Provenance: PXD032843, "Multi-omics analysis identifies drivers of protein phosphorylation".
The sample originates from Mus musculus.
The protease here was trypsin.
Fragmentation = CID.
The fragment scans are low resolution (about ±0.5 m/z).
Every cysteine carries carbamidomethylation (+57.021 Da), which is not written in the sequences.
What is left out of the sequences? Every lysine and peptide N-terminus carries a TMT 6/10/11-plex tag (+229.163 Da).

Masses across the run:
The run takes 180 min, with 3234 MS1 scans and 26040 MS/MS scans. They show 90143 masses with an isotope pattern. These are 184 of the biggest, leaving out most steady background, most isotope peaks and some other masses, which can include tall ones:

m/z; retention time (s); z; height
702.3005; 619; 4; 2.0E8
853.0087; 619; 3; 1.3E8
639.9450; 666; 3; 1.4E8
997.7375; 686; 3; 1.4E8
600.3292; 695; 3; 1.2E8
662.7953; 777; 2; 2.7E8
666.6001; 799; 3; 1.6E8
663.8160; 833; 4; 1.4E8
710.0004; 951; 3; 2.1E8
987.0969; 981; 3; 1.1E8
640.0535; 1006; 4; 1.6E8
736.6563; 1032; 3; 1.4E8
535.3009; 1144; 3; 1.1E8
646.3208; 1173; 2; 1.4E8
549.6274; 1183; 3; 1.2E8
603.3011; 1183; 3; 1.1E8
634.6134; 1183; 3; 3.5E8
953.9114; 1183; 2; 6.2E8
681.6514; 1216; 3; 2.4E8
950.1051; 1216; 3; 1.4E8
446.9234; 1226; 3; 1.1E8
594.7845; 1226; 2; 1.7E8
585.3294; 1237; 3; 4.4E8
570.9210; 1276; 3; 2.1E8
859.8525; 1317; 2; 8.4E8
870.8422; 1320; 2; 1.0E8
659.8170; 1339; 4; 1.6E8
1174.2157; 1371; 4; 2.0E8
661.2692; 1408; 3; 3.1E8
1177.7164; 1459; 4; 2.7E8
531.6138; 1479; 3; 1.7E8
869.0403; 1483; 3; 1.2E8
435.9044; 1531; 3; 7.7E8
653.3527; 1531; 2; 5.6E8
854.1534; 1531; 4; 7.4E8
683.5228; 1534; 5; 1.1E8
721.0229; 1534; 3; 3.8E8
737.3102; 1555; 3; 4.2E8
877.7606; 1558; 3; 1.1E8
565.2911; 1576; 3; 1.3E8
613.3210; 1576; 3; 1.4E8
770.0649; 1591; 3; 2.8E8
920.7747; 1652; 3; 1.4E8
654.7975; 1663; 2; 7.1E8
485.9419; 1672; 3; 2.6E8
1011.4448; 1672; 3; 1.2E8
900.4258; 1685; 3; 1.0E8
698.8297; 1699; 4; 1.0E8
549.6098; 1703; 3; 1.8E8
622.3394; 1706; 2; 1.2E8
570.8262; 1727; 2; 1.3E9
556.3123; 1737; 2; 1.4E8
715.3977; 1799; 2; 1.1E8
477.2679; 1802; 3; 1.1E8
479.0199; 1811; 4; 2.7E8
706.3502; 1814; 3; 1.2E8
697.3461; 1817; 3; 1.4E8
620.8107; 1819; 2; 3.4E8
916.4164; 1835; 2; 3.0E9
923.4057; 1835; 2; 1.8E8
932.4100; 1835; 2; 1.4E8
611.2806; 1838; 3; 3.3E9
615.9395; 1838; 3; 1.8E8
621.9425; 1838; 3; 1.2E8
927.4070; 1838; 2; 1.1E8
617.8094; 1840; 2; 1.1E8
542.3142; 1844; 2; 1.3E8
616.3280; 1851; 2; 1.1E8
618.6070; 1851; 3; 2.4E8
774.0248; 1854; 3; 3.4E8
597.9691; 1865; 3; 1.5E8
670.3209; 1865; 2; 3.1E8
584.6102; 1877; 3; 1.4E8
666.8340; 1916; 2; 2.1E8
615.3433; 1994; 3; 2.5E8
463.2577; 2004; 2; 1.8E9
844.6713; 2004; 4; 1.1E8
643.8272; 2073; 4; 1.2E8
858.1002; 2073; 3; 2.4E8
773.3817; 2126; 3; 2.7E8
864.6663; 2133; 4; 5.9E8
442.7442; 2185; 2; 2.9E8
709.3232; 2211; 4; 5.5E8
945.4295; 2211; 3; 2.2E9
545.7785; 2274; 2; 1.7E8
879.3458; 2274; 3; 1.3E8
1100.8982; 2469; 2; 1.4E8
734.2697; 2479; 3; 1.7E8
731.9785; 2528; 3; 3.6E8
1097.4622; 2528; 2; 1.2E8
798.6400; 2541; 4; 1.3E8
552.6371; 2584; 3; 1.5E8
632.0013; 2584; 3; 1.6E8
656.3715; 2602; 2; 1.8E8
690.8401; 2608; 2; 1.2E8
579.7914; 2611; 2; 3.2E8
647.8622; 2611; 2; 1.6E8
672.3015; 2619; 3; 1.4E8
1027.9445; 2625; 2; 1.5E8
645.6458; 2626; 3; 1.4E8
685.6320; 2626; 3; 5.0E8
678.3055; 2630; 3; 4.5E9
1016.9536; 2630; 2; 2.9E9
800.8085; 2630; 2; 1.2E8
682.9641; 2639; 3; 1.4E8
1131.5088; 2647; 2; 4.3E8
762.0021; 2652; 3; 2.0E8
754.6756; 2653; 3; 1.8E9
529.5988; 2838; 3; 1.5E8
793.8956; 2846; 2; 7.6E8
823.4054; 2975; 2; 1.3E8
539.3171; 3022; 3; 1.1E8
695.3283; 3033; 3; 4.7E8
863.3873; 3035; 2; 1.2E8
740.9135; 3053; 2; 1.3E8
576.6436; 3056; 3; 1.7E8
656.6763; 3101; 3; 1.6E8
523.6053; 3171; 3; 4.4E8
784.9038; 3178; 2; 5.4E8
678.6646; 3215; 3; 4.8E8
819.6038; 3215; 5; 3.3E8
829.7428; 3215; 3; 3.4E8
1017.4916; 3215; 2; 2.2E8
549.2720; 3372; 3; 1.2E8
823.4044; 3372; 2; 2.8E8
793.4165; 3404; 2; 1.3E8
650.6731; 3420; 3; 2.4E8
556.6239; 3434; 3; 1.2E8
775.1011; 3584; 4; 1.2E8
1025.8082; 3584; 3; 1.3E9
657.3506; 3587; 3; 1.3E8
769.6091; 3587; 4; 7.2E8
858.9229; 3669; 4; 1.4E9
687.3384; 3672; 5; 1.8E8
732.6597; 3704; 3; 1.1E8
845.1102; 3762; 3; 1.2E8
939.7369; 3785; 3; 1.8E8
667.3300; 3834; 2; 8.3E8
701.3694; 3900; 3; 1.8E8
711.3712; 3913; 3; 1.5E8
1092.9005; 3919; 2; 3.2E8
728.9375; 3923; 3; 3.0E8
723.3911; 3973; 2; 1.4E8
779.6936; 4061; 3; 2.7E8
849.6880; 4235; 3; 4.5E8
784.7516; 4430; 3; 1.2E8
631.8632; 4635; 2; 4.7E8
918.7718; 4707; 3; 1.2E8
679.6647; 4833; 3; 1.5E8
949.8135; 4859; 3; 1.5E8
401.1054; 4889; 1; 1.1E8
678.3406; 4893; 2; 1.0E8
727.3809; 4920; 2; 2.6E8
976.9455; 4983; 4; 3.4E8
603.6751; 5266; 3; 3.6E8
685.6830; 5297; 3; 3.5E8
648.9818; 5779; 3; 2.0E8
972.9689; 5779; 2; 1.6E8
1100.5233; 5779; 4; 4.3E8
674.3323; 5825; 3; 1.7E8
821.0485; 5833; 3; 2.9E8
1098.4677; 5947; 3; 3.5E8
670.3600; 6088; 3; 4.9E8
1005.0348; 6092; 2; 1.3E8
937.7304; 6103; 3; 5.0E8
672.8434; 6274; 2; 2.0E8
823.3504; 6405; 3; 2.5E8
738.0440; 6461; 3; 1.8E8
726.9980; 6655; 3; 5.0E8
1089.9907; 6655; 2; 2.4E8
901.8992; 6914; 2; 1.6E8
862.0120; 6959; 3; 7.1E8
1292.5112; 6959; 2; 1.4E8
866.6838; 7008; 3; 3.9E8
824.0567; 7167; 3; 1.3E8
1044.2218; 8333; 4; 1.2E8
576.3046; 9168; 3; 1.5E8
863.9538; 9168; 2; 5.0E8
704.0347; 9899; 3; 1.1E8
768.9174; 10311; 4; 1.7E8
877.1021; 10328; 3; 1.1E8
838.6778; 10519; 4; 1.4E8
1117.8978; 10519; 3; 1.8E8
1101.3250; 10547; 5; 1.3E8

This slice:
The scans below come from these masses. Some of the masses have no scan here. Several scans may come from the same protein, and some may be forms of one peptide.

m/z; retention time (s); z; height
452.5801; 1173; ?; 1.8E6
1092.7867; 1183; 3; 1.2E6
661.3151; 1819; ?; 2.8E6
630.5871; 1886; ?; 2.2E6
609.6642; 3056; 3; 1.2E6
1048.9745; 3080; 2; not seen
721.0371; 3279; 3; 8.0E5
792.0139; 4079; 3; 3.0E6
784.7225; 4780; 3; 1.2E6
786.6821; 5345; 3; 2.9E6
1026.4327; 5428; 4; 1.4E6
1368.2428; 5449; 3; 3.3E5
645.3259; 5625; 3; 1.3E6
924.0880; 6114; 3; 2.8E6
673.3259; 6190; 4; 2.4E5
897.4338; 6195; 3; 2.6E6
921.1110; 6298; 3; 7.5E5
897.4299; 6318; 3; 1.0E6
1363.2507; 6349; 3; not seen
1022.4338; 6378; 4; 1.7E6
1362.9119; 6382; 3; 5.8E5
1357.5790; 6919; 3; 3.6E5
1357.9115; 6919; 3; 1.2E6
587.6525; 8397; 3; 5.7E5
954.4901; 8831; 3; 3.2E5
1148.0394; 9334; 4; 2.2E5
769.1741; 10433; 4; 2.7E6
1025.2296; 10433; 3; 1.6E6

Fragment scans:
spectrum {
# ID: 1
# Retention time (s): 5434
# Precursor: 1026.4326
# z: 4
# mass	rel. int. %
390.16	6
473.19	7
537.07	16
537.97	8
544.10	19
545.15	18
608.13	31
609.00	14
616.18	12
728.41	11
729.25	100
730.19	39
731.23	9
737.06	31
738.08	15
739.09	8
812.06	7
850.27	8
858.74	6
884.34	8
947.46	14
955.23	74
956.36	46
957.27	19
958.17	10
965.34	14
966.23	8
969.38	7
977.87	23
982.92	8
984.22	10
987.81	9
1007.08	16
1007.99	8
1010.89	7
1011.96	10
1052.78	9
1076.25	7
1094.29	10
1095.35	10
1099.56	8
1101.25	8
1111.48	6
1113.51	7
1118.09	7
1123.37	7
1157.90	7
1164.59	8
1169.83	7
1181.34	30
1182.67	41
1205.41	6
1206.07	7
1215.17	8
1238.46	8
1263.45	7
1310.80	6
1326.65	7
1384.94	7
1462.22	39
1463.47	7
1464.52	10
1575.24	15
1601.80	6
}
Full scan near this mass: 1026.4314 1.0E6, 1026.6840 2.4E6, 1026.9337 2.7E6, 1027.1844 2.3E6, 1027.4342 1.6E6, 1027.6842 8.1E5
Candidate peptides:
#1 VTDALPEPEPAGAM[Oxidation]AAS[Phospho]EEGEEEEDEEDLEAM[Oxidation]QSR (prob. 0.90)
Protein: Charged multivesicular body protein 3 (Chmp3, Q9CQ10)
Ions assigned: y3 (390.16), y4 (537.07), y4 M+1 (537.97), y5 (608.13), y5 M+1 (609.00), b4 (616.18), b5 (729.25), b5 M+1 (730.19), y6 (737.06), y6 M+1 (738.08), y7 (850.27), b7 (955.23), b7 M+1 (956.36), y8 (965.34), y8 M+1 (966.23), b18-H3PO4^2 (982.92), y17-H2O^2 (1011.96), y9 (1094.29), b9 (1181.34)

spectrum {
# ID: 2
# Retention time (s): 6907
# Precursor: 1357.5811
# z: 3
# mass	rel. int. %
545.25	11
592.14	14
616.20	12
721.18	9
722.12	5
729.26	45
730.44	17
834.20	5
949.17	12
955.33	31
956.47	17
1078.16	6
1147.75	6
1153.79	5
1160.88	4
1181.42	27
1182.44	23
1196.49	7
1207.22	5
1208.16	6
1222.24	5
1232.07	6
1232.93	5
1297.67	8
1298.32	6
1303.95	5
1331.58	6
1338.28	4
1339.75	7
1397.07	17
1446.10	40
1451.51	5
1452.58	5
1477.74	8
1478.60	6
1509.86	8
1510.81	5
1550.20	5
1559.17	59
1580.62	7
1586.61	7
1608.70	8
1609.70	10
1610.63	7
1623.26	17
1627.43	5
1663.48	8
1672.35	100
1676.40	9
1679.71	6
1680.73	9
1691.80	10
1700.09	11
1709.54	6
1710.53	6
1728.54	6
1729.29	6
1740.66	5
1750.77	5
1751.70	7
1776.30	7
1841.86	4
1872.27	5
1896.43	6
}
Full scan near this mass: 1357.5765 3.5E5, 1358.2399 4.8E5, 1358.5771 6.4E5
Compared with scan 1, the neutral mass is about 31.98 Da lighter. Recurring here: that scan's b4, b5 and b7.
Candidate peptides:
#1 VTDALPEPEPAGAMAAS[Phospho]EEGEEEEDEEDLEAMQSR (prob. 0.99)
Protein: Charged multivesicular body protein 3 (Chmp3, Q9CQ10)
Ions assigned: b3 (545.25), y5 (592.14), b4 (616.20), y6 (721.18), y6 M+1 (722.12), b5 (729.26), b5 M+1 (730.44), y7 (834.20), y8 (949.17), b7 (955.33), b7 M+1 (956.47), y19^2 (1160.88), b9 or b21^2 (1181.42), y20^2 (1196.49), y21^2 (1232.07), b11-H2O (1331.58), y25^2 (1397.07), y12 (1451.51), b13 (1477.74), b13 M+1 (1478.60), b14 (1608.70), y29^2 (1623.26), b15 (1679.71), y14 (1709.54), y14 M+1 (1710.53), y31^2 (1728.54), b16 (1750.77)

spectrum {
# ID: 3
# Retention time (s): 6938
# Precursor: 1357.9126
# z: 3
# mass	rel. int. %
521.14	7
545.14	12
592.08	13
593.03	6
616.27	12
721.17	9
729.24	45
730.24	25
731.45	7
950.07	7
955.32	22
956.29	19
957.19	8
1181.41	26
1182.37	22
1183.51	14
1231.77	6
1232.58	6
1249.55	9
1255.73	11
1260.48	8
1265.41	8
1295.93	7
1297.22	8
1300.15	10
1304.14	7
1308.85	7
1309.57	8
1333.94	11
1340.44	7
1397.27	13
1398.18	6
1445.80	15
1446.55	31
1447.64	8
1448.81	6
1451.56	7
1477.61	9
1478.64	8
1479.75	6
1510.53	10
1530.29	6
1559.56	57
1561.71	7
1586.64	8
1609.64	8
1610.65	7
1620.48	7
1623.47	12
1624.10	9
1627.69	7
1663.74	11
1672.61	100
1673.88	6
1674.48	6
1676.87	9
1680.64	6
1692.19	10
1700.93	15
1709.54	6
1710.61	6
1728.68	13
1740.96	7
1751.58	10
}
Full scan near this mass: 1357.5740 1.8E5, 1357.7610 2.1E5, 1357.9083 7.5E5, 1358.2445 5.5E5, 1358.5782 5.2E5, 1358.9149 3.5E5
Candidate peptides:
#1 VTDALPEPEPAGAMAAS[Phospho]EEGEEEEDEEDLEAMQSR at M+1 (prob. 0.90)
Protein: Charged multivesicular body protein 3 (Chmp3, Q9CQ10)
Ions assigned: y4 (521.14), b3 (545.14), y5 (592.08), y5 M+1 (593.03), b4 (616.27), y6 (721.17), b5 (729.24), b5 M+1 (730.24), b7 (955.32), b9 (1181.41), b9 M+1 (1182.37), y21^2 (1231.77), b10-H2O (1260.48), y22^2 (1297.22), y25^2 (1397.27), y26^2 (1445.80), y12 (1451.56), b13 (1477.61), b13 M+1 (1478.64), y27^2 (1510.53), b27^2 (1561.71), y29^2 (1623.47), y14 (1709.54), y14 M+1 (1710.61)

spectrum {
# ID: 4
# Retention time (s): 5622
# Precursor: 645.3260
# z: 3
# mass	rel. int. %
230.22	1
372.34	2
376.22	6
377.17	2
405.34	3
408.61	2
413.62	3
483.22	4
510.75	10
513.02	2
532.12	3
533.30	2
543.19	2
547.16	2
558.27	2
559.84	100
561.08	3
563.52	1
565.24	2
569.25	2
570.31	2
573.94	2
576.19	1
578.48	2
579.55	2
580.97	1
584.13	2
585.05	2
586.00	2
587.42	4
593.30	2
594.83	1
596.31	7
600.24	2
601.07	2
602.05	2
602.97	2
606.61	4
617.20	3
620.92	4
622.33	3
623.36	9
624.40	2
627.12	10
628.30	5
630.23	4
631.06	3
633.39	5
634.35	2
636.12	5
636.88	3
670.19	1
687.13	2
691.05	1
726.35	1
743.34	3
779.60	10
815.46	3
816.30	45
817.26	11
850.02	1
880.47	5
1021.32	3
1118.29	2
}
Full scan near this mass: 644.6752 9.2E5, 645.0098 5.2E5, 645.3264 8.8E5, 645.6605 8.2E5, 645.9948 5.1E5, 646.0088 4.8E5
Candidate peptides:
#1 GPVFGEPPT[Phospho]PLQETR (prob. 0.99)
Protein: Single Ig IL-1-related receptor (Sigirr, Q9JLZ8)
Ions assigned: y7-H3PO4^2 (413.62), b3 (483.22), y9-H3PO4^2 (510.75), b9-H3PO4^2 (547.16), y9^2 (559.84), b4 (630.23), y6 (743.34), b6 (816.30), b6 M+1 (817.26), b14^2 (880.47), y8 (1021.32), y9 (1118.29)

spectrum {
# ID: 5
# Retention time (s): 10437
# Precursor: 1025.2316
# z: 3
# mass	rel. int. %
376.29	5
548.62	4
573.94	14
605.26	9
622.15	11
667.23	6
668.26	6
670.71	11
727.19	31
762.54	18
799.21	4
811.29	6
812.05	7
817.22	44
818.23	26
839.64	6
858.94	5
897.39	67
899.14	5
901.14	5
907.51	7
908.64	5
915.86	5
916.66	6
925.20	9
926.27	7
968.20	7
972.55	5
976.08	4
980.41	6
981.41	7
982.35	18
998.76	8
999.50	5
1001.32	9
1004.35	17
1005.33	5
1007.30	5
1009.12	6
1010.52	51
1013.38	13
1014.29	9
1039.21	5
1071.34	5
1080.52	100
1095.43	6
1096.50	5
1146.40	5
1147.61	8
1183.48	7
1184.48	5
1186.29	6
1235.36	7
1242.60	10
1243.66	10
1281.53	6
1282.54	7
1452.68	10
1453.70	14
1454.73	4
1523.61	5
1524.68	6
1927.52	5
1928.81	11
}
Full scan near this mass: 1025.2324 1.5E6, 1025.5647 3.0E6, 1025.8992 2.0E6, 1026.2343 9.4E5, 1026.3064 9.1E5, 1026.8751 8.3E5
Candidate peptides:
#1 ERPISLGIFPLPAGDGLLT[Phospho]PDTQK (prob. 0.98)
Protein: C-Jun-amino-terminal kinase-interacting protein 4 (Spag9, Q58A65)
Ions assigned: y1 (376.29), y3 (605.26), b9^2 (622.15), b10^2 (670.71), y11^2 or b11^2 (727.19), y13-H3PO4^2 or y12^2 (762.54), y5-H2O (799.21), y5 (817.22), y5 M+1 (818.23), b14^2 (839.64), y14-H2O^2 (858.94), b15^2 (897.39), b16^2 or b6 (925.20), y6-H2O (980.41), b7 (982.35), y7-H3PO4 (1013.38), y7-H3PO4 M+1 (1014.29), b19-H3PO4^2 (1080.52), b8 (1095.43), b8 M+1 (1096.50), y9-H3PO4 (1183.48), y9-H3PO4 M+1 (1184.48), b21-H3PO4^2 (1186.29), b9 (1242.60), y9 (1281.53), b11 (1452.68), y11 (1453.70), y11 M+1 (1454.73), y13-H3PO4 (1523.61), y12 (1524.68)

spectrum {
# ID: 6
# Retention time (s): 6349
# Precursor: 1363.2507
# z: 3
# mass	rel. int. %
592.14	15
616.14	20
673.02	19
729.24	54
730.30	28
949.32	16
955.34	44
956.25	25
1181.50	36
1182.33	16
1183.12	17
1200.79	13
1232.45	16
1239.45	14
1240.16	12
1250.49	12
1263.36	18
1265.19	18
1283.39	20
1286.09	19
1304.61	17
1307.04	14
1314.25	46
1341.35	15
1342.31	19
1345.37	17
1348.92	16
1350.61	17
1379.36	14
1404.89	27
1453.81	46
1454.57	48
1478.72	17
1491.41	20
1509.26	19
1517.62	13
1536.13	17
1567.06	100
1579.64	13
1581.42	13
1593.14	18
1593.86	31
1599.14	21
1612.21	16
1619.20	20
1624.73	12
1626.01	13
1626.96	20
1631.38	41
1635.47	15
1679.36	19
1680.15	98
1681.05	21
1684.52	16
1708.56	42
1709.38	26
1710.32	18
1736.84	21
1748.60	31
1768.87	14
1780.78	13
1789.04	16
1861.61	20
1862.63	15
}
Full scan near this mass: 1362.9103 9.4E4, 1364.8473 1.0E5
Candidate peptides:
#1 VTDALPEPEPAGAM[Oxidation]AAS[Phospho]EEGEEEEDEEDLEAMQSR at M+1 (prob. 0.65)
#2 VTDALPEPEPAGAM[Oxidation]AASEEGEEEEDEEDLEAMQS[Phospho]R at M+1 (prob. 0.15)
#3 VTDALPEPEPAGAMAAS[Phospho]EEGEEEEDEEDLEAM[Oxidation]QSR at M+1 (prob. 0.10)
Localization is not certain.
Protein: Charged multivesicular body protein 3 (Chmp3, Q9CQ10)
Ions assigned (top candidate): y5 (592.14), b4 (616.14), b5 (729.24), b5 M+1 (730.30), y8 (949.32), b7 (955.34), b7 M+1 (956.25), b9 (1181.50), b9 M+1 (1182.33), a10 (1250.49), y23^2 (1341.35), y25^2 (1404.89), y26^2 (1453.81), y28^2 (1567.06), b14 (1624.73), b28^2 (1626.96), y29^2 (1631.38), y30^2 (1679.36), b30^2 (1748.60)

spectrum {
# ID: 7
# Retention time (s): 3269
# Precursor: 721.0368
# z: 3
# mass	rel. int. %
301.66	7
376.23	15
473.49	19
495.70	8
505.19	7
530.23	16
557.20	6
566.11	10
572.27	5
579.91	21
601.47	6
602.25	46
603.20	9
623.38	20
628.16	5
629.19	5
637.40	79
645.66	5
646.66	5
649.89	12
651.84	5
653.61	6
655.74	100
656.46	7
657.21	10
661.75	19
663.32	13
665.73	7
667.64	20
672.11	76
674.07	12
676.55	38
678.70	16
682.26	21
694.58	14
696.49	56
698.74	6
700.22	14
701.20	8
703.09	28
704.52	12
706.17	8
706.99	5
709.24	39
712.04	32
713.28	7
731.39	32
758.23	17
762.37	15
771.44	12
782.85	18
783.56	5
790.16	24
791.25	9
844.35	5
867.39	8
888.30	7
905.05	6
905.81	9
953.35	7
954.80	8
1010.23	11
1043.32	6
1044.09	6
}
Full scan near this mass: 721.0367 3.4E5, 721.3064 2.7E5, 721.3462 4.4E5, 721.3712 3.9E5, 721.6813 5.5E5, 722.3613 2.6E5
Candidate peptides:
#1 RPYGSSLS[Phospho]VDTSPEK (prob. 0.70)
#2 RPYGS[Phospho]SLSVDTSPEK (prob. 0.20)
#3 RPYGSSLSVDTS[Phospho]PEK (prob. 0.05)
Localization is not certain.
Protein: USP6 N-terminal-like protein (Usp6nl, Q80XC3)
Ions assigned (top candidate): y3^2 (301.66), y1 (376.23), b7^2 (495.70), y2 (505.19), b8-H3PO4^2 (530.23), b9-H3PO4^2 (579.91), y3 (602.25), y3 M+1 (603.20), b3-H2O (628.16), b10-H3PO4^2 or y10-H3PO4^2 (637.40), y4-NH3 (672.11), b4 (703.09), y12-H3PO4^2 (709.24), b12-H3PO4^2 (731.39), y12^2 (758.23), y5 or b5 (790.16), b14-H3PO4^2 (844.35), y6 (905.05)

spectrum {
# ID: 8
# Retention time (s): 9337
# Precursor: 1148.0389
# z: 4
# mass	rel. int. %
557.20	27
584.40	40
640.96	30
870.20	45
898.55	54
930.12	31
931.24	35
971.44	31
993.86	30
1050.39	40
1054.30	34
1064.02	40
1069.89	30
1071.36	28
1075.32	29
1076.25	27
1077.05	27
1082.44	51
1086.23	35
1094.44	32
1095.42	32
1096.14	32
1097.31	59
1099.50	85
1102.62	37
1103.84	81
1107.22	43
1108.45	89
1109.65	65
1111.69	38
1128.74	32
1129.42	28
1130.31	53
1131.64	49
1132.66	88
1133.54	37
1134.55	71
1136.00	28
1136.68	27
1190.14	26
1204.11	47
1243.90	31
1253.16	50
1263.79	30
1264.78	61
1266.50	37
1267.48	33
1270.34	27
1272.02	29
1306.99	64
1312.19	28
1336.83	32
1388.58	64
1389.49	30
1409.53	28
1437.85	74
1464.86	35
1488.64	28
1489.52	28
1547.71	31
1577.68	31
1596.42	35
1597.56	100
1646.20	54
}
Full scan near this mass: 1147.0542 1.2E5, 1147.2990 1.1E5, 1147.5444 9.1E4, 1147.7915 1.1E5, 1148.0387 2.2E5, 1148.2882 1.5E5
Candidate peptides: not identified

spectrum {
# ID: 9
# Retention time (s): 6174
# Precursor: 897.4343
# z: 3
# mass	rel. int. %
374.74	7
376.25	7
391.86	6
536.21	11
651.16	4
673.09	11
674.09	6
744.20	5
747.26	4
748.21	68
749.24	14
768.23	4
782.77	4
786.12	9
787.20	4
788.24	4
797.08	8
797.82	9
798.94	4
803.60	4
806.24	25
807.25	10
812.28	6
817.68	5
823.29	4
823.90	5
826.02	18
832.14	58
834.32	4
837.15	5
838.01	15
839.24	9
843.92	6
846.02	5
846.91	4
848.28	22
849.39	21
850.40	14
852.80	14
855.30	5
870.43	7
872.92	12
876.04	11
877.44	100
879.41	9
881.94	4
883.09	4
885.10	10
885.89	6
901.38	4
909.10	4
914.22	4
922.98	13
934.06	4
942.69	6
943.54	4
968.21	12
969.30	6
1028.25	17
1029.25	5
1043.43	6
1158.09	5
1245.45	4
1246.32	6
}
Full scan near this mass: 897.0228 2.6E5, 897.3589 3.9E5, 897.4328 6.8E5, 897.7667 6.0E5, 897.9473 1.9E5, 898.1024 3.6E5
Candidate peptides:
#1 GGDYALAPGSQTSDLS[Phospho]LPDCK (prob. 0.95)
Protein: MHC H-2K antigen (H2-K1, Q31141)
Ions assigned: y1 (376.25), y2 (536.21), y3 (651.16), y4 (748.21), y4 M+1 (749.24), b6 (806.24), b6 M+1 (807.25), b15^2 (832.14), b7 (877.44), b17-H3PO4^2 (922.98), y6 (1028.25), y6 M+1 (1029.25), y7-H3PO4 (1043.43), y9-H3PO4 (1245.45)

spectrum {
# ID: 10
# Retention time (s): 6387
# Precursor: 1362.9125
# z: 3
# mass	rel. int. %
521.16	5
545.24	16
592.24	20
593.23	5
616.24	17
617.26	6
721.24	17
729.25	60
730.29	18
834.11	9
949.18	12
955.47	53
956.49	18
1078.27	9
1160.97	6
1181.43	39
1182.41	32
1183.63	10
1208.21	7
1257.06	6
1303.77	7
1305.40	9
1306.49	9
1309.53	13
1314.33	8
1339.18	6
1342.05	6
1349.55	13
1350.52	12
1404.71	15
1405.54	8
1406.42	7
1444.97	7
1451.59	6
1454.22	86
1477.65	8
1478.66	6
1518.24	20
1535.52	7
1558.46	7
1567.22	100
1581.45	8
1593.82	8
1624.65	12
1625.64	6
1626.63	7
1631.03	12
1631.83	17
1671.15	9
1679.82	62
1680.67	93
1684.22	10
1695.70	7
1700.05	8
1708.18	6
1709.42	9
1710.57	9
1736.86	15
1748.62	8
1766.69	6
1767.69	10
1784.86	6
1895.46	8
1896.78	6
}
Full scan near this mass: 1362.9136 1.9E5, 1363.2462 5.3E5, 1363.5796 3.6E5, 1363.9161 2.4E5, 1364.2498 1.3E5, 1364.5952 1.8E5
Relative to scan 1, this peptide measures about 15.99 Da lighter. Shared peaks include scan 1's b4, b5, b7 and b9. Shifted by that mass: scan 1's y4 to 521.16, y5 to 592.24, y6 to 721.24, y7 to 834.11, y8 to 949.18.
Candidate peptides:
#1 VTDALPEPEPAGAM[Oxidation]AAS[Phospho]EEGEEEEDEEDLEAMQSR (prob. 0.99)
Protein: Charged multivesicular body protein 3 (Chmp3, Q9CQ10)
Ions assigned: y4 (521.16), b3 (545.24), y5 (592.24), y5 M+1 (593.23), b4 (616.24), b4 M+1 (617.26), y6 (721.24), b5 (729.25), b5 M+1 (730.29), y7 (834.11), y8 (949.18), b7 (955.47), b7 M+1 (956.49), y9 (1078.27), y19^2 (1160.97), b9 (1181.43), b9 M+1 (1182.41), y22^2 or y11-NH3 (1305.40), b23-H2O^2 (1309.53), b11 (1349.55), b11 M+1 (1350.52), y26-H3PO4^2 or y25^2 (1404.71), y12 (1451.59), b13 (1477.65), b13 M+1 (1478.66), y27^2 (1518.24), b14 (1624.65), b14 M+1 (1625.64), y29^2 (1631.03), y30^2 (1679.82), b15 (1695.70), y14 (1709.42), y14 M+1 (1710.57), b16 (1766.69), y16 (1895.46)

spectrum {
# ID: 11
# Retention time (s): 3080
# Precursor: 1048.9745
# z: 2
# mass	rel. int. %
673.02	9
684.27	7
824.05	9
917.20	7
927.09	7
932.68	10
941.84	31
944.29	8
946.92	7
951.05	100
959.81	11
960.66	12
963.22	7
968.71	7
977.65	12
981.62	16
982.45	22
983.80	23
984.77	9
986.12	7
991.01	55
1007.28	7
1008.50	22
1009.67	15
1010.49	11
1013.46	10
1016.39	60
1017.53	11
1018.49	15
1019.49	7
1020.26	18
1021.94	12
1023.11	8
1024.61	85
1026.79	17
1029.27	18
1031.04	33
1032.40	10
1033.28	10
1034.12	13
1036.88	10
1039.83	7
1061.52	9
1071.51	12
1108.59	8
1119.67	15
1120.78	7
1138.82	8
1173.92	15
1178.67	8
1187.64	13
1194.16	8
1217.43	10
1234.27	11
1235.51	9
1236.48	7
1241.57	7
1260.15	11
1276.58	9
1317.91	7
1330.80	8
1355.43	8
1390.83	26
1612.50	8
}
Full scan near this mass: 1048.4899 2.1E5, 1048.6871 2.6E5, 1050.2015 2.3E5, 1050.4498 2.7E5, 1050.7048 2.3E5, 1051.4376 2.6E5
Candidate peptides:
#1 QTS[Phospho]SS[Phospho]PEGCGVEIK (prob. 0.10)
#2 QTSS[Phospho]S[Phospho]PEGCGVEIK (prob. 0.10)
#3 QT[Phospho]SSS[Phospho]PEGCGVEIK (prob. 0.05)
#4 something unlisted (prob. 0.75)
Localization is not certain.
Protein: DNA repair endonuclease XPF (Ercc4, Q9QZD4), if the peptide is right
Ions assigned (top candidate): b7-H3PO4 (1008.50), b7-H3PO4 M+1 (1009.67), y9 (1217.43)

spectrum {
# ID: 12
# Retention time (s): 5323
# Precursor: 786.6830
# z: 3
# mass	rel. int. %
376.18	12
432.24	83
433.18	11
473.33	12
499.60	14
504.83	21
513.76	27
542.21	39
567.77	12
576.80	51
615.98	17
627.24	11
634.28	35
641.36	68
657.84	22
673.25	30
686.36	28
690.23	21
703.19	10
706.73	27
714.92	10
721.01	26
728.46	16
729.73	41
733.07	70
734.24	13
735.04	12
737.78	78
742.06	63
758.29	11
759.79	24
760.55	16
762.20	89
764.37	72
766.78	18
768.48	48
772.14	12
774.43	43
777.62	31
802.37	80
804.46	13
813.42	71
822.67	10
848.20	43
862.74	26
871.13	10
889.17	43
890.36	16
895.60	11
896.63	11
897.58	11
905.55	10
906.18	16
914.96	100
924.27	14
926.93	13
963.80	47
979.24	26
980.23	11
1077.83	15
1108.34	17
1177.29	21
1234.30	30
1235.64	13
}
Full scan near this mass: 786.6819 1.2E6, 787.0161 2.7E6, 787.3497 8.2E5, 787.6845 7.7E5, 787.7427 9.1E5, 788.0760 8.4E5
Candidate peptides:
#1 ICIGESHGS[Phospho]EMDVSDLGSR (prob. 0.99)
Protein: Single Ig IL-1-related receptor (Sigirr, Q9JLZ8)
Ions assigned: y4 (432.24), y4 M+1 (433.18), b8^2 (542.21), b9-H3PO4^2 (576.80), y6 (634.28), b10-H3PO4^2 (641.36), b4 (673.25), y13-H3PO4^2 (686.36), b10^2 (690.23), b11-H3PO4^2 (706.73), y14-H3PO4^2 (729.73), y7 (733.07), y7 M+1 (734.24), b12-H3PO4^2 (764.37), b5 (802.37), b12^2 (813.42), y8 (848.20), b13^2 or y16-H2O^2 (862.74), b6 (889.17), b6 M+1 (890.36), b14^2 (906.18), b15-H3PO4^2 (914.96), b15^2 (963.80), y9 (979.24), y9 M+1 (980.23), y10 (1108.34), y11-H3PO4 (1177.29)

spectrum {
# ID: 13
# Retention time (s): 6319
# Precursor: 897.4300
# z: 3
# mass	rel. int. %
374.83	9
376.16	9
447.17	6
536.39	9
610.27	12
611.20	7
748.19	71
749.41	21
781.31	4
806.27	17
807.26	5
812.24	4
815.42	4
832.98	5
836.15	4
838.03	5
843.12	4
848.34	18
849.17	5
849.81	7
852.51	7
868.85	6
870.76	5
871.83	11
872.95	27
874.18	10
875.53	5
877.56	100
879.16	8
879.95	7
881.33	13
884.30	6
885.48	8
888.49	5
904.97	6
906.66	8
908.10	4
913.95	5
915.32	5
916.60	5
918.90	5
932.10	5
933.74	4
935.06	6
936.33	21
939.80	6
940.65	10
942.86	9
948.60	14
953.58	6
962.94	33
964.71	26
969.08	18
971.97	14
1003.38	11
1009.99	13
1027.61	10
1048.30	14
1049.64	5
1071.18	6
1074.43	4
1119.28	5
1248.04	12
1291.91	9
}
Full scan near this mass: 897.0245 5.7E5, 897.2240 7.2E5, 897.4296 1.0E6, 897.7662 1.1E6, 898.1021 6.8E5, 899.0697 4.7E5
Candidate peptides:
#1 GGDYALAPGSQTS[Phospho]DLSLPDCK (prob. 0.45)
#2 GGDYALAPGS[Phospho]QTSDLSLPDCK (prob. 0.30)
#3 GGDYALAPGSQT[Phospho]SDLSLPDCK (prob. 0.15)
Localization is not certain.
Protein: MHC H-2K antigen (H2-K1, Q31141)
Ions assigned (top candidate): y4^2 (374.83), y1 (376.16), y2 (536.39), y4 (748.19), y12-H3PO4^2 (781.31), b6 or b14-H2O^2 (806.27), b14^2 (815.42), b15^2 (871.83), b7 (877.56), y15^2 (942.86), y6 (948.60), b17-H2O^2 (962.94), b17^2 or b18-H3PO4^2 (971.97)

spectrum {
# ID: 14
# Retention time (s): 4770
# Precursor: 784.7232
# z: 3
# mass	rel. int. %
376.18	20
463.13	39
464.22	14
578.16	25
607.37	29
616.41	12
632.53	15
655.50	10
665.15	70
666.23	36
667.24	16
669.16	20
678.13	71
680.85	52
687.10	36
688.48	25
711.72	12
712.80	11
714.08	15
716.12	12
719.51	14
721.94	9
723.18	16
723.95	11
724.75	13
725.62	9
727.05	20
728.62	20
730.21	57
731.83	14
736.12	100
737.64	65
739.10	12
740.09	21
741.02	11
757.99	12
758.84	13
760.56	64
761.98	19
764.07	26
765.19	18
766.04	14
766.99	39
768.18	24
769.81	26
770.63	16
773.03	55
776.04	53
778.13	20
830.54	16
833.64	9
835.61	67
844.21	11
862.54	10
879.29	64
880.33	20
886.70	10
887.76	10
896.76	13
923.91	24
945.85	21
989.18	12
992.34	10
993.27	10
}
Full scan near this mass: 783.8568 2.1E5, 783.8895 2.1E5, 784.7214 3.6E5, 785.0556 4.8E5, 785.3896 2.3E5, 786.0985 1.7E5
Candidate peptides:
#1 RDSQSS[Phospho]NEFLTISDSK (prob. 0.60)
#2 RDSQS[Phospho]SNEFLTISDSK (prob. 0.35)
#3 RDS[Phospho]QSSNEFLTISDSK (prob. 0.05)
Localization is not certain.
Protein: BMP-2-inducible protein kinase (Bmp2k, Q91Z96)
Ions assigned (top candidate): y1 (376.18), y2 (463.13), y2 M+1 (464.22), y3 (578.16), b8^2 (607.37), y4 (665.15), y4 M+1 (666.23), b9^2 (680.85), b4 (716.12), b10^2 (737.64), y5 (778.13), b12^2 (844.21), y6 (879.29), y6 M+1 (880.33), y7 (992.34)

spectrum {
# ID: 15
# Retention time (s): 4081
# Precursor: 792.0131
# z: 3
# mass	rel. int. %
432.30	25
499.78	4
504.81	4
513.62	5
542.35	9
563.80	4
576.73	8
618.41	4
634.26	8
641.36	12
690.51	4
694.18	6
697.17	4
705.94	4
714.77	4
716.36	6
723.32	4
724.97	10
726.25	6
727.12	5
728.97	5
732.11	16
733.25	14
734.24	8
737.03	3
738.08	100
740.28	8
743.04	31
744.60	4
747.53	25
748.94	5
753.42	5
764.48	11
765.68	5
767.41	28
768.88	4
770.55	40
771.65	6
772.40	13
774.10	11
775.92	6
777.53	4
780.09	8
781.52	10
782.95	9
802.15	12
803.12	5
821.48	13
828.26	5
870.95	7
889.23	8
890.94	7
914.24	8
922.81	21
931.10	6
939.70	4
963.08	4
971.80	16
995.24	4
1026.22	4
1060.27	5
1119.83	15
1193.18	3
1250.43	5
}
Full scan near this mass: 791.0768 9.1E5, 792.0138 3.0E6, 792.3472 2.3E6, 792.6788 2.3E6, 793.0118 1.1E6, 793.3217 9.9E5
Relative to scan 12, this peptide measures about 15.99 Da heavier. Shared peaks include scan 12's b6, b8^2, y4 and y6. Shifted by that mass, divided by the ion's charge: that scan's b12^2 to 821.48, b14^2 to 914.24, b15^2 to 971.80, y9 to 995.24.
Candidate peptides:
#1 ICIGESHGS[Phospho]EM[Oxidation]DVSDLGSR (prob. 0.95)
Protein: Single Ig IL-1-related receptor (Sigirr, Q9JLZ8)
Ions assigned: y4 (432.30), b8^2 (542.35), b9-H3PO4^2 (576.73), y6 (634.26), b10-H3PO4^2 (641.36), y13-H3PO4^2 (694.18), b11-H3PO4^2 (714.77), y14-H3PO4^2 (738.08), y13^2 (743.04), b12-H3PO4^2 (772.40), b5 or y15-H3PO4^2 (802.15), b12^2 (821.48), b6 (889.23), b14^2 (914.24), b15-H3PO4^2 (922.81), b15^2 (971.80), y9 (995.24)

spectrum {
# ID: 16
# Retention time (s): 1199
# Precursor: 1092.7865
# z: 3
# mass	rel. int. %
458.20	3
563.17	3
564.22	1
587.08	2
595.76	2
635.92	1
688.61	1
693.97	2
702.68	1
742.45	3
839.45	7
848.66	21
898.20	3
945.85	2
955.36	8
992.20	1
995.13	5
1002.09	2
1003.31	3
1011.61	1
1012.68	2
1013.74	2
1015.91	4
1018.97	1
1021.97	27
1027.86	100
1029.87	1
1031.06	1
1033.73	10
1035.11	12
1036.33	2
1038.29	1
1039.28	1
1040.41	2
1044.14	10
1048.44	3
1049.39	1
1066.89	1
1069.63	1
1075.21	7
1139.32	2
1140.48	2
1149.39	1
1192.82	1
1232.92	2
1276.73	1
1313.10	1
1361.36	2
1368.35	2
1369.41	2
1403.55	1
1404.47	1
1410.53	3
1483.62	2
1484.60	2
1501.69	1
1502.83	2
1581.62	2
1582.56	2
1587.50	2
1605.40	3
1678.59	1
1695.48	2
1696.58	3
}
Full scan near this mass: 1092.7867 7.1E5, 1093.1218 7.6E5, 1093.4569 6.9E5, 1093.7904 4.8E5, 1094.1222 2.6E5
Candidate peptides:
#1 RGS[Phospho]NAS[Phospho]QYDNVPGGESEHGASAEEGPER (prob. 0.40)
#2 RGS[Phospho]NASQYDNVPGGES[Phospho]EHGASAEEGPER (prob. 0.15)
#3 RGS[Phospho]NASQYDNVPGGESEHGAS[Phospho]AEEGPER (prob. 0.15)
#4 RGSNAS[Phospho]QYDNVPGGES[Phospho]EHGASAEEGPER (prob. 0.10)
#5 something unlisted (prob. 0.20)
Localization is not certain.
Protein: USP6 N-terminal-like protein (Usp6nl, Q80XC3), if the peptide is right
Ions assigned (top candidate): y4 (458.20), b11-H3PO4^2 (742.45), y17-H2O^2 (839.45), y17^2 (848.66), y18^2 (898.20), y20^2 (1012.68), b27^3 (1035.11), b24-H3PO4^2 (1361.36), b24^2 (1410.53), b11-H3PO4 (1483.62), b11 (1581.62), b11 M+1 (1582.56)

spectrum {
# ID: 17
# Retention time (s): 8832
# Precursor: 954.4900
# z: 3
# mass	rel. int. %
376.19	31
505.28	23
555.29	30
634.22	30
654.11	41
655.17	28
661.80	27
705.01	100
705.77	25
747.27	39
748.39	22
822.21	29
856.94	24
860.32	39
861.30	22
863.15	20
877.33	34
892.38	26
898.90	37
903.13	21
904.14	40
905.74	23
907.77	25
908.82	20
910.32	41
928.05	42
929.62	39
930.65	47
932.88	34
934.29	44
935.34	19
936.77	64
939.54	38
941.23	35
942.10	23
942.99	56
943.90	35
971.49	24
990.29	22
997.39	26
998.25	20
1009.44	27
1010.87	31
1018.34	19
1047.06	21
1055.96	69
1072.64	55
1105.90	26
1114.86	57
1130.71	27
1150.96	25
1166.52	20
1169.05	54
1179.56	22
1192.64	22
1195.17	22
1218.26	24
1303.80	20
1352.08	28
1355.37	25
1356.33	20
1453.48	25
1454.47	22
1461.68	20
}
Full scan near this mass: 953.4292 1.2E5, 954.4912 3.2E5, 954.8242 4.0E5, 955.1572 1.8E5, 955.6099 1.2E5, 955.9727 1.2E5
Candidate peptides:
#1 QQS[Phospho]VPAPSSFDSPVQHLLEEK (prob. 0.85)
#2 QQSVPAPS[Phospho]SFDSPVQHLLEEK (prob. 0.05)
Localization is not certain.
Protein: Ankyrin repeat domain-containing protein 11 (Ankrd11, E9Q4F7)
Ions assigned (top candidate): y1 (376.19), y2 (505.28), b3-H3PO4 (555.29), y3 (634.22), b4-H3PO4 (654.11), y10^2 (705.01), y4 (747.27), y4 M+1 (748.39), b6-H3PO4 (822.21), y5 (860.32), y5 M+1 (861.30), a6 (892.38), b15^2 (932.88), y15^2 (971.49), y6 (997.39), y6 M+1 (998.25), y17^2 (1055.96), b18^2 (1114.86), y19-H2O^2 or b19^2 (1179.56), b11 (1453.48), b11 M+1 (1454.47)

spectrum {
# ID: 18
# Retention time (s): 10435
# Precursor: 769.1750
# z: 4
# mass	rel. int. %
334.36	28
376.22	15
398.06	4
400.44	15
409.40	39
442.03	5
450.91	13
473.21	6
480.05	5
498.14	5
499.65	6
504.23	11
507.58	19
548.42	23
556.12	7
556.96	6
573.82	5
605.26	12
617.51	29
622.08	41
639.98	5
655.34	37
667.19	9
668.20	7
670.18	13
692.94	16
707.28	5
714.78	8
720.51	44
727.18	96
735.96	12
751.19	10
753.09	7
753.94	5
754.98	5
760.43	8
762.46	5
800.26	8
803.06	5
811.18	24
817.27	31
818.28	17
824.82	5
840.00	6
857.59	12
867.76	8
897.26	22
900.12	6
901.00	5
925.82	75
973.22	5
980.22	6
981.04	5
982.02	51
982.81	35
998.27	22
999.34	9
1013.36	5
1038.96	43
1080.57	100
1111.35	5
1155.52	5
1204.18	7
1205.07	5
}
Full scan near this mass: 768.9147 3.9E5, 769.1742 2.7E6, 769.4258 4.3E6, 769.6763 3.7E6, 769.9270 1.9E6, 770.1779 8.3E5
The same neutral mass as scan 5, at another charge and at about the same time. Shared peaks include that scan's b9^2, b15^2, y1, y3 and y5.
Candidate peptides:
#1 ERPISLGIFPLPAGDGLLT[Phospho]PDTQK (prob. 0.98)
Protein: C-Jun-amino-terminal kinase-interacting protein 4 (Spag9, Q58A65)
Ions assigned: y1 (376.22), y5^2 (409.40), y6-H3PO4^2 (450.91), y2 (504.23), y7-H3PO4^2 (507.58), b8^2 (548.42), y3 (605.26), b9^2 (622.08), y4 (720.51), b11^2 (727.18), y13-H3PO4^2 (762.46), b13^2 (811.18), y5 (817.27), y5 M+1 (818.28), b15^2 (897.26), b16^2 (925.82), b17^2 (982.02), b18^2 (1038.96), b19-H3PO4^2 (1080.57)

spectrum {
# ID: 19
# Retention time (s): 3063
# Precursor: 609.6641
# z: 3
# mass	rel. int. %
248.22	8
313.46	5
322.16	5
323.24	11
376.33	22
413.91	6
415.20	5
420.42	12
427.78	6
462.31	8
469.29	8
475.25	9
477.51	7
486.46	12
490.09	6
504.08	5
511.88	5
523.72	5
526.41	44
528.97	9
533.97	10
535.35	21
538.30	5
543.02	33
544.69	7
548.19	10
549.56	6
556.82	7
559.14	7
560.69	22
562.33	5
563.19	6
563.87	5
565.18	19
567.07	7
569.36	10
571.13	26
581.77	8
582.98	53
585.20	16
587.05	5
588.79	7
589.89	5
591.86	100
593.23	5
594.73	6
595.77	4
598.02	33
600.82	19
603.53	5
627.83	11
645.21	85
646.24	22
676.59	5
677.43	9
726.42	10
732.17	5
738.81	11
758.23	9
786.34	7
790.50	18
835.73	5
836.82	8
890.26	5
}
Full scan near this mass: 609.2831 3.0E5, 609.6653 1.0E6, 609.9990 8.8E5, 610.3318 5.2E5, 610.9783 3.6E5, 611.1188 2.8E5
Candidate peptides:
#1 RS[Phospho]STLSQLPGDK (prob. 0.65)
#2 RSS[Phospho]TLSQLPGDK (prob. 0.15)
#3 RSST[Phospho]LSQLPGDK (prob. 0.15)
Localization is not certain.
Protein: C-Jun-amino-terminal kinase-interacting protein 4 (Spag9, Q58A65)
Ions assigned (top candidate): b4-H3PO4^2 (322.16), y4^2 (323.24), y1 (376.33), b6-H2O^2 (462.31), b7-H3PO4^2 (486.46), b7-H2O^2 (526.41), b8-H3PO4^2 (543.02), y3 (548.19), b8-H2O^2 (582.98), b8^2 (591.86), y4 (645.21), y4 M+1 (646.24), b11-H3PO4^2 (677.43), b11^2 (726.42), y5 (758.23)

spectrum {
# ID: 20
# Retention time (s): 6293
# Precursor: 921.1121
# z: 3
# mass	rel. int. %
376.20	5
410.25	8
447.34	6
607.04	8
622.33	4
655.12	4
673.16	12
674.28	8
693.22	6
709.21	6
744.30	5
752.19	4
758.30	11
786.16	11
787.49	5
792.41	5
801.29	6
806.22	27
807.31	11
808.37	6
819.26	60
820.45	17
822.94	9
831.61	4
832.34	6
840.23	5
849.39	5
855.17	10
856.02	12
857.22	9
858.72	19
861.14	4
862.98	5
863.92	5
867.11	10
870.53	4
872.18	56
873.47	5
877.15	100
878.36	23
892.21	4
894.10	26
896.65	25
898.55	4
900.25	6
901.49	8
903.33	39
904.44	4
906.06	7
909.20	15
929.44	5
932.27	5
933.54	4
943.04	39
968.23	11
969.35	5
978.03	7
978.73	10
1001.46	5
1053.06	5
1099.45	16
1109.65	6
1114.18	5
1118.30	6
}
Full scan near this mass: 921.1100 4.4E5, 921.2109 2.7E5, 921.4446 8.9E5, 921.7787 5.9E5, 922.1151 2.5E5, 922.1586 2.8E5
Compared with scan 9, this peptide measures about 71.03 Da heavier. The peaks in common include that scan's b6 and b7. Moved by the same mass: scan 9's y1 to 447.34 (y2 here), y4 to 819.26 (y5 here), y6 to 1099.45 (y7 here).
Candidate peptides:
#1 GGDYALAPGSQTSDLS[Phospho]LPDCKA (prob. 0.60)
#2 GGDYALAPGSQTS[Phospho]DLSLPDCKA (prob. 0.35)
Localization is not certain.
Protein: MHC H-2K antigen (H2-K1, Q31141)
Ions assigned (top candidate): y2 (447.34), b4 (622.33), b5 (693.22), y11^2 (758.30), y5-H2O (801.29), b6 (806.22), b6 M+1 (807.31), y5 (819.26), y5 M+1 (820.45), b7 (877.15), y15-H3PO4^2 or y14^2 (894.10), y16-H3PO4^2 (929.44), y6 (932.27), y15^2 (943.04), y16^2 (978.73), y7-H3PO4 (1001.46), y7 (1099.45), b10 (1118.30)

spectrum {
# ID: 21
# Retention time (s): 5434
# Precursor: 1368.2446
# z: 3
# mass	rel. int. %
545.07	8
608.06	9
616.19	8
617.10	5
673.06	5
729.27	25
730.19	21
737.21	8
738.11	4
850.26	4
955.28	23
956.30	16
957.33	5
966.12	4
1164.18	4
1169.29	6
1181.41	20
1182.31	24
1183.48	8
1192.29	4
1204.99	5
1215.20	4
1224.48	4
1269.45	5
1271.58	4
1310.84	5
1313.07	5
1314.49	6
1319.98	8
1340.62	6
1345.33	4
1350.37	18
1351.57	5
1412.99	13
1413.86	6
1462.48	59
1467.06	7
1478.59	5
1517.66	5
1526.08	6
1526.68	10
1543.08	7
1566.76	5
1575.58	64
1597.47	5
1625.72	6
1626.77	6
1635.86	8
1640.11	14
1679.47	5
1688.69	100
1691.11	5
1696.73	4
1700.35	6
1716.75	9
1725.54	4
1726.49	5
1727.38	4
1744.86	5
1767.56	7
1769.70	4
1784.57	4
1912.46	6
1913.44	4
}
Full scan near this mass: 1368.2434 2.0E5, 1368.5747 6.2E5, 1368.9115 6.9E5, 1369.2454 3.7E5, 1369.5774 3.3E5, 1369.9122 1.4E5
The same neutral mass as scan 1, in a different charge state and at about the same time. Shared peaks include that scan's b4, b5, b7, b9, y5, y6 and y7.
Candidate peptides:
#1 VTDALPEPEPAGAM[Oxidation]AAS[Phospho]EEGEEEEDEEDLEAM[Oxidation]QSR (prob. 0.90)
Protein: Charged multivesicular body protein 3 (Chmp3, Q9CQ10)
Ions assigned: b3 (545.07), y5 (608.06), b4 (616.19), b5 (729.27), y6 (737.21), y6 M+1 (738.11), y7 (850.26), b7 (955.28), b7 M+1 (956.30), b9 (1181.41), b22-H3PO4^2 (1204.99), b23-H3PO4^2 (1269.45), y25^2 (1412.99), y14 (1725.54), y14 M+1 (1726.49)

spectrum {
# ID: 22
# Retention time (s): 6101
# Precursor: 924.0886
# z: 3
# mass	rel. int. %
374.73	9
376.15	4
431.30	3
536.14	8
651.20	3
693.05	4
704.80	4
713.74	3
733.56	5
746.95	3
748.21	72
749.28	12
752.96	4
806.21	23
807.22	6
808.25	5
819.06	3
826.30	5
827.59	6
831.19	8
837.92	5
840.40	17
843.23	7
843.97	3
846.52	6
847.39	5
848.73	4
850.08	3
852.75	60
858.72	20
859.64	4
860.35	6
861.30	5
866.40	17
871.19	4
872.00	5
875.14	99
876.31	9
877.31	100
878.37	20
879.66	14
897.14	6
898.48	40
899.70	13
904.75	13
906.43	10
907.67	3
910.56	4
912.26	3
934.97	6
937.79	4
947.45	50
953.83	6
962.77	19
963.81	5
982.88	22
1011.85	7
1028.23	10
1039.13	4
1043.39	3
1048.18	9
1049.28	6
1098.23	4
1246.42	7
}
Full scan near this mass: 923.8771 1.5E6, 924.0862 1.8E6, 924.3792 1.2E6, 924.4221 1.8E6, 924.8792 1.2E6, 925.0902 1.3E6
Relative to scan 9, the neutral mass is about 79.96 Da heavier. The peaks in common include that scan's b7, y1, y2, y3, y4 and y6.
Candidate peptides:
#1 GGDYALAPGSQTS[Phospho]DLS[Phospho]LPDCK (prob. 0.60)
#2 GGDYALAPGSQT[Phospho]SDLS[Phospho]LPDCK (prob. 0.20)
#3 GGDYALAPGS[Phospho]QTSDLS[Phospho]LPDCK (prob. 0.10)
Localization is not certain.
Protein: MHC H-2K antigen (H2-K1, Q31141)
Ions assigned (top candidate): y4^2 (374.73), y1 (376.15), y2 (536.14), y3 (651.20), y10-H3PO4^2 (713.74), y4 (748.21), y4 M+1 (749.28), b6 or b14-H2O^2 (806.21), b7 (877.31), b7 M+1 (878.37), y14-H3PO4^2 or y13^2 (898.48), b16-H3PO4^2 (906.43), y14^2 (947.45), b17-H3PO4^2 (962.77), y15^2 (982.88), y6 (1028.23), y7-H3PO4 (1043.39), b11 (1246.42)

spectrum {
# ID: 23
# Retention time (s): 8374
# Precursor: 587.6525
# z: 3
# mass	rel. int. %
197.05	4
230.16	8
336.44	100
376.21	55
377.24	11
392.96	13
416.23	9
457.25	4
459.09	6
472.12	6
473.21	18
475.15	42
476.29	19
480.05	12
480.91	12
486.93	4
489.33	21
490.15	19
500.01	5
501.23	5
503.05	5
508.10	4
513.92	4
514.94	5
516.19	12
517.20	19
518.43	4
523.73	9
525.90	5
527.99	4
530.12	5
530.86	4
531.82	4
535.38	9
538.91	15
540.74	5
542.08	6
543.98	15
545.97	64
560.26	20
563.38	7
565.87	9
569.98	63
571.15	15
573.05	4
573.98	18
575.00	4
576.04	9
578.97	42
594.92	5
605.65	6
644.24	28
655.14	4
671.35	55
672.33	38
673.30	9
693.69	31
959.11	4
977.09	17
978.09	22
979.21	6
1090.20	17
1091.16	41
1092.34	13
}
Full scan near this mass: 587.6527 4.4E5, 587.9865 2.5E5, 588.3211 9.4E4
Candidate peptides:
#1 TNSMS[Phospho]FLPVVK (prob. 0.75)
#2 TNS[Phospho]MSFLPVVK (prob. 0.15)
#3 T[Phospho]NSMSFLPVVK (prob. 0.05)
Localization is not certain.
Protein: Nesprin-2 (Syne2, Q6ZWQ0)
Ions assigned (top candidate): y4^2 (336.44), y1 (376.21), y1 M+1 (377.24), y5^2 (392.96), y2 (475.15), b6-H2O^2 (480.05), b6^2 (489.33), y7-H2O^2 (540.74), b7^2 (545.97), y3 (573.98), y3 M+1 (575.00), b9-H3PO4^2 (594.92), b10-H3PO4^2 or b9^2 (644.24), y4 (671.35), b10^2 (693.69), b6-H2O (959.11), b6 (977.09), b7 (1090.20)

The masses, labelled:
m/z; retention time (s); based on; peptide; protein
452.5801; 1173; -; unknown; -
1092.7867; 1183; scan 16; RGS[Phospho]NAS[Phospho]QYDNVPGGESEHGASAEEGPER (only a guess); Usp6nl, if the peptide is right
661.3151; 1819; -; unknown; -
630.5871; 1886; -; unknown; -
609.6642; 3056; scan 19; RS[Phospho]STLSQLPGDK (site uncertain); Spag9
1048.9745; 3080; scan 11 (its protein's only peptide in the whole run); QTS[Phospho]SS[Phospho]PEGCGVEIK (only a guess); Ercc4, if the peptide is right (rests on one peptide)
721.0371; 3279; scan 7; RPYGSSLS[Phospho]VDTSPEK (site uncertain); Usp6nl
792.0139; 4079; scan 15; ICIGESHGS[Phospho]EM[Oxidation]DVSDLGSR; Sigirr
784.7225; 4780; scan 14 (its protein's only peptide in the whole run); RDSQSS[Phospho]NEFLTISDSK (site uncertain); Bmp2k (rests on one peptide)
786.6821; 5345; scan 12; ICIGESHGS[Phospho]EMDVSDLGSR; Sigirr
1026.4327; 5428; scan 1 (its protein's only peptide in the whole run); VTDALPEPEPAGAM[Oxidation]AAS[Phospho]EEGEEEEDEEDLEAM[Oxidation]QSR; Chmp3 (rests on one peptide)
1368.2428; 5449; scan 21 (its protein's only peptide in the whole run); VTDALPEPEPAGAM[Oxidation]AAS[Phospho]EEGEEEEDEEDLEAM[Oxidation]QSR; Chmp3 (rests on one peptide)
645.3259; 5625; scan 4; GPVFGEPPT[Phospho]PLQETR; Sigirr
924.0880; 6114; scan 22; GGDYALAPGSQTS[Phospho]DLS[Phospho]LPDCK (site uncertain); H2-K1
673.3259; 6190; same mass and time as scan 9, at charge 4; GGDYALAPGSQTSDLS[Phospho]LPDCK; H2-K1
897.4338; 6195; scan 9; GGDYALAPGSQTSDLS[Phospho]LPDCK; H2-K1
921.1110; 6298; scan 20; GGDYALAPGSQTSDLS[Phospho]LPDCKA (site uncertain); H2-K1
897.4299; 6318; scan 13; GGDYALAPGSQTS[Phospho]DLSLPDCK (site uncertain); H2-K1
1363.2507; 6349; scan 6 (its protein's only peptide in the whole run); VTDALPEPEPAGAM[Oxidation]AAS[Phospho]EEGEEEEDEEDLEAMQSR at M+1 (site uncertain); Chmp3 (rests on one peptide)
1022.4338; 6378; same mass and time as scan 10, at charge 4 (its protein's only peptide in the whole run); VTDALPEPEPAGAM[Oxidation]AAS[Phospho]EEGEEEEDEEDLEAMQSR; Chmp3 (rests on one peptide)
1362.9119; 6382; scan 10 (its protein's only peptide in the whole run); VTDALPEPEPAGAM[Oxidation]AAS[Phospho]EEGEEEEDEEDLEAMQSR; Chmp3 (rests on one peptide)
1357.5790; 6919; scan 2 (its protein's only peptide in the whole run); VTDALPEPEPAGAMAAS[Phospho]EEGEEEEDEEDLEAMQSR; Chmp3 (rests on one peptide)
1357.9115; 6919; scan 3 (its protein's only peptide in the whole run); VTDALPEPEPAGAMAAS[Phospho]EEGEEEEDEEDLEAMQSR at M+1; Chmp3 (rests on one peptide)
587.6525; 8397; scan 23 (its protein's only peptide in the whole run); TNSMS[Phospho]FLPVVK (site uncertain); Syne2 (rests on one peptide)
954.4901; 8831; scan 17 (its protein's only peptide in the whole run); QQS[Phospho]VPAPSSFDSPVQHLLEEK (site uncertain); Ankrd11 (rests on one peptide)
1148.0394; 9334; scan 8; unknown; -
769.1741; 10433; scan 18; ERPISLGIFPLPAGDGLLT[Phospho]PDTQK; Spag9
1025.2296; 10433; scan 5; ERPISLGIFPLPAGDGLLT[Phospho]PDTQK; Spag9

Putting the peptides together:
- Scans 4, 12 and 15: 2 peptides of Single Ig IL-1-related receptor (Sigirr, Q9JLZ8). These scans cover residues 359-392 of its 409 residues.
- Scans 5, 18 and 19: 2 peptides of C-Jun-amino-terminal kinase-interacting protein 4 (Spag9, Q58A65). These scans cover residues 199-222 and 592-603 of its 1321 residues.
- Scans 9, 13, 20 and 22: 2 peptides of MHC H-2K antigen (H2-K1, Q31141). These scans cover residues 339-360 of its 360 residues.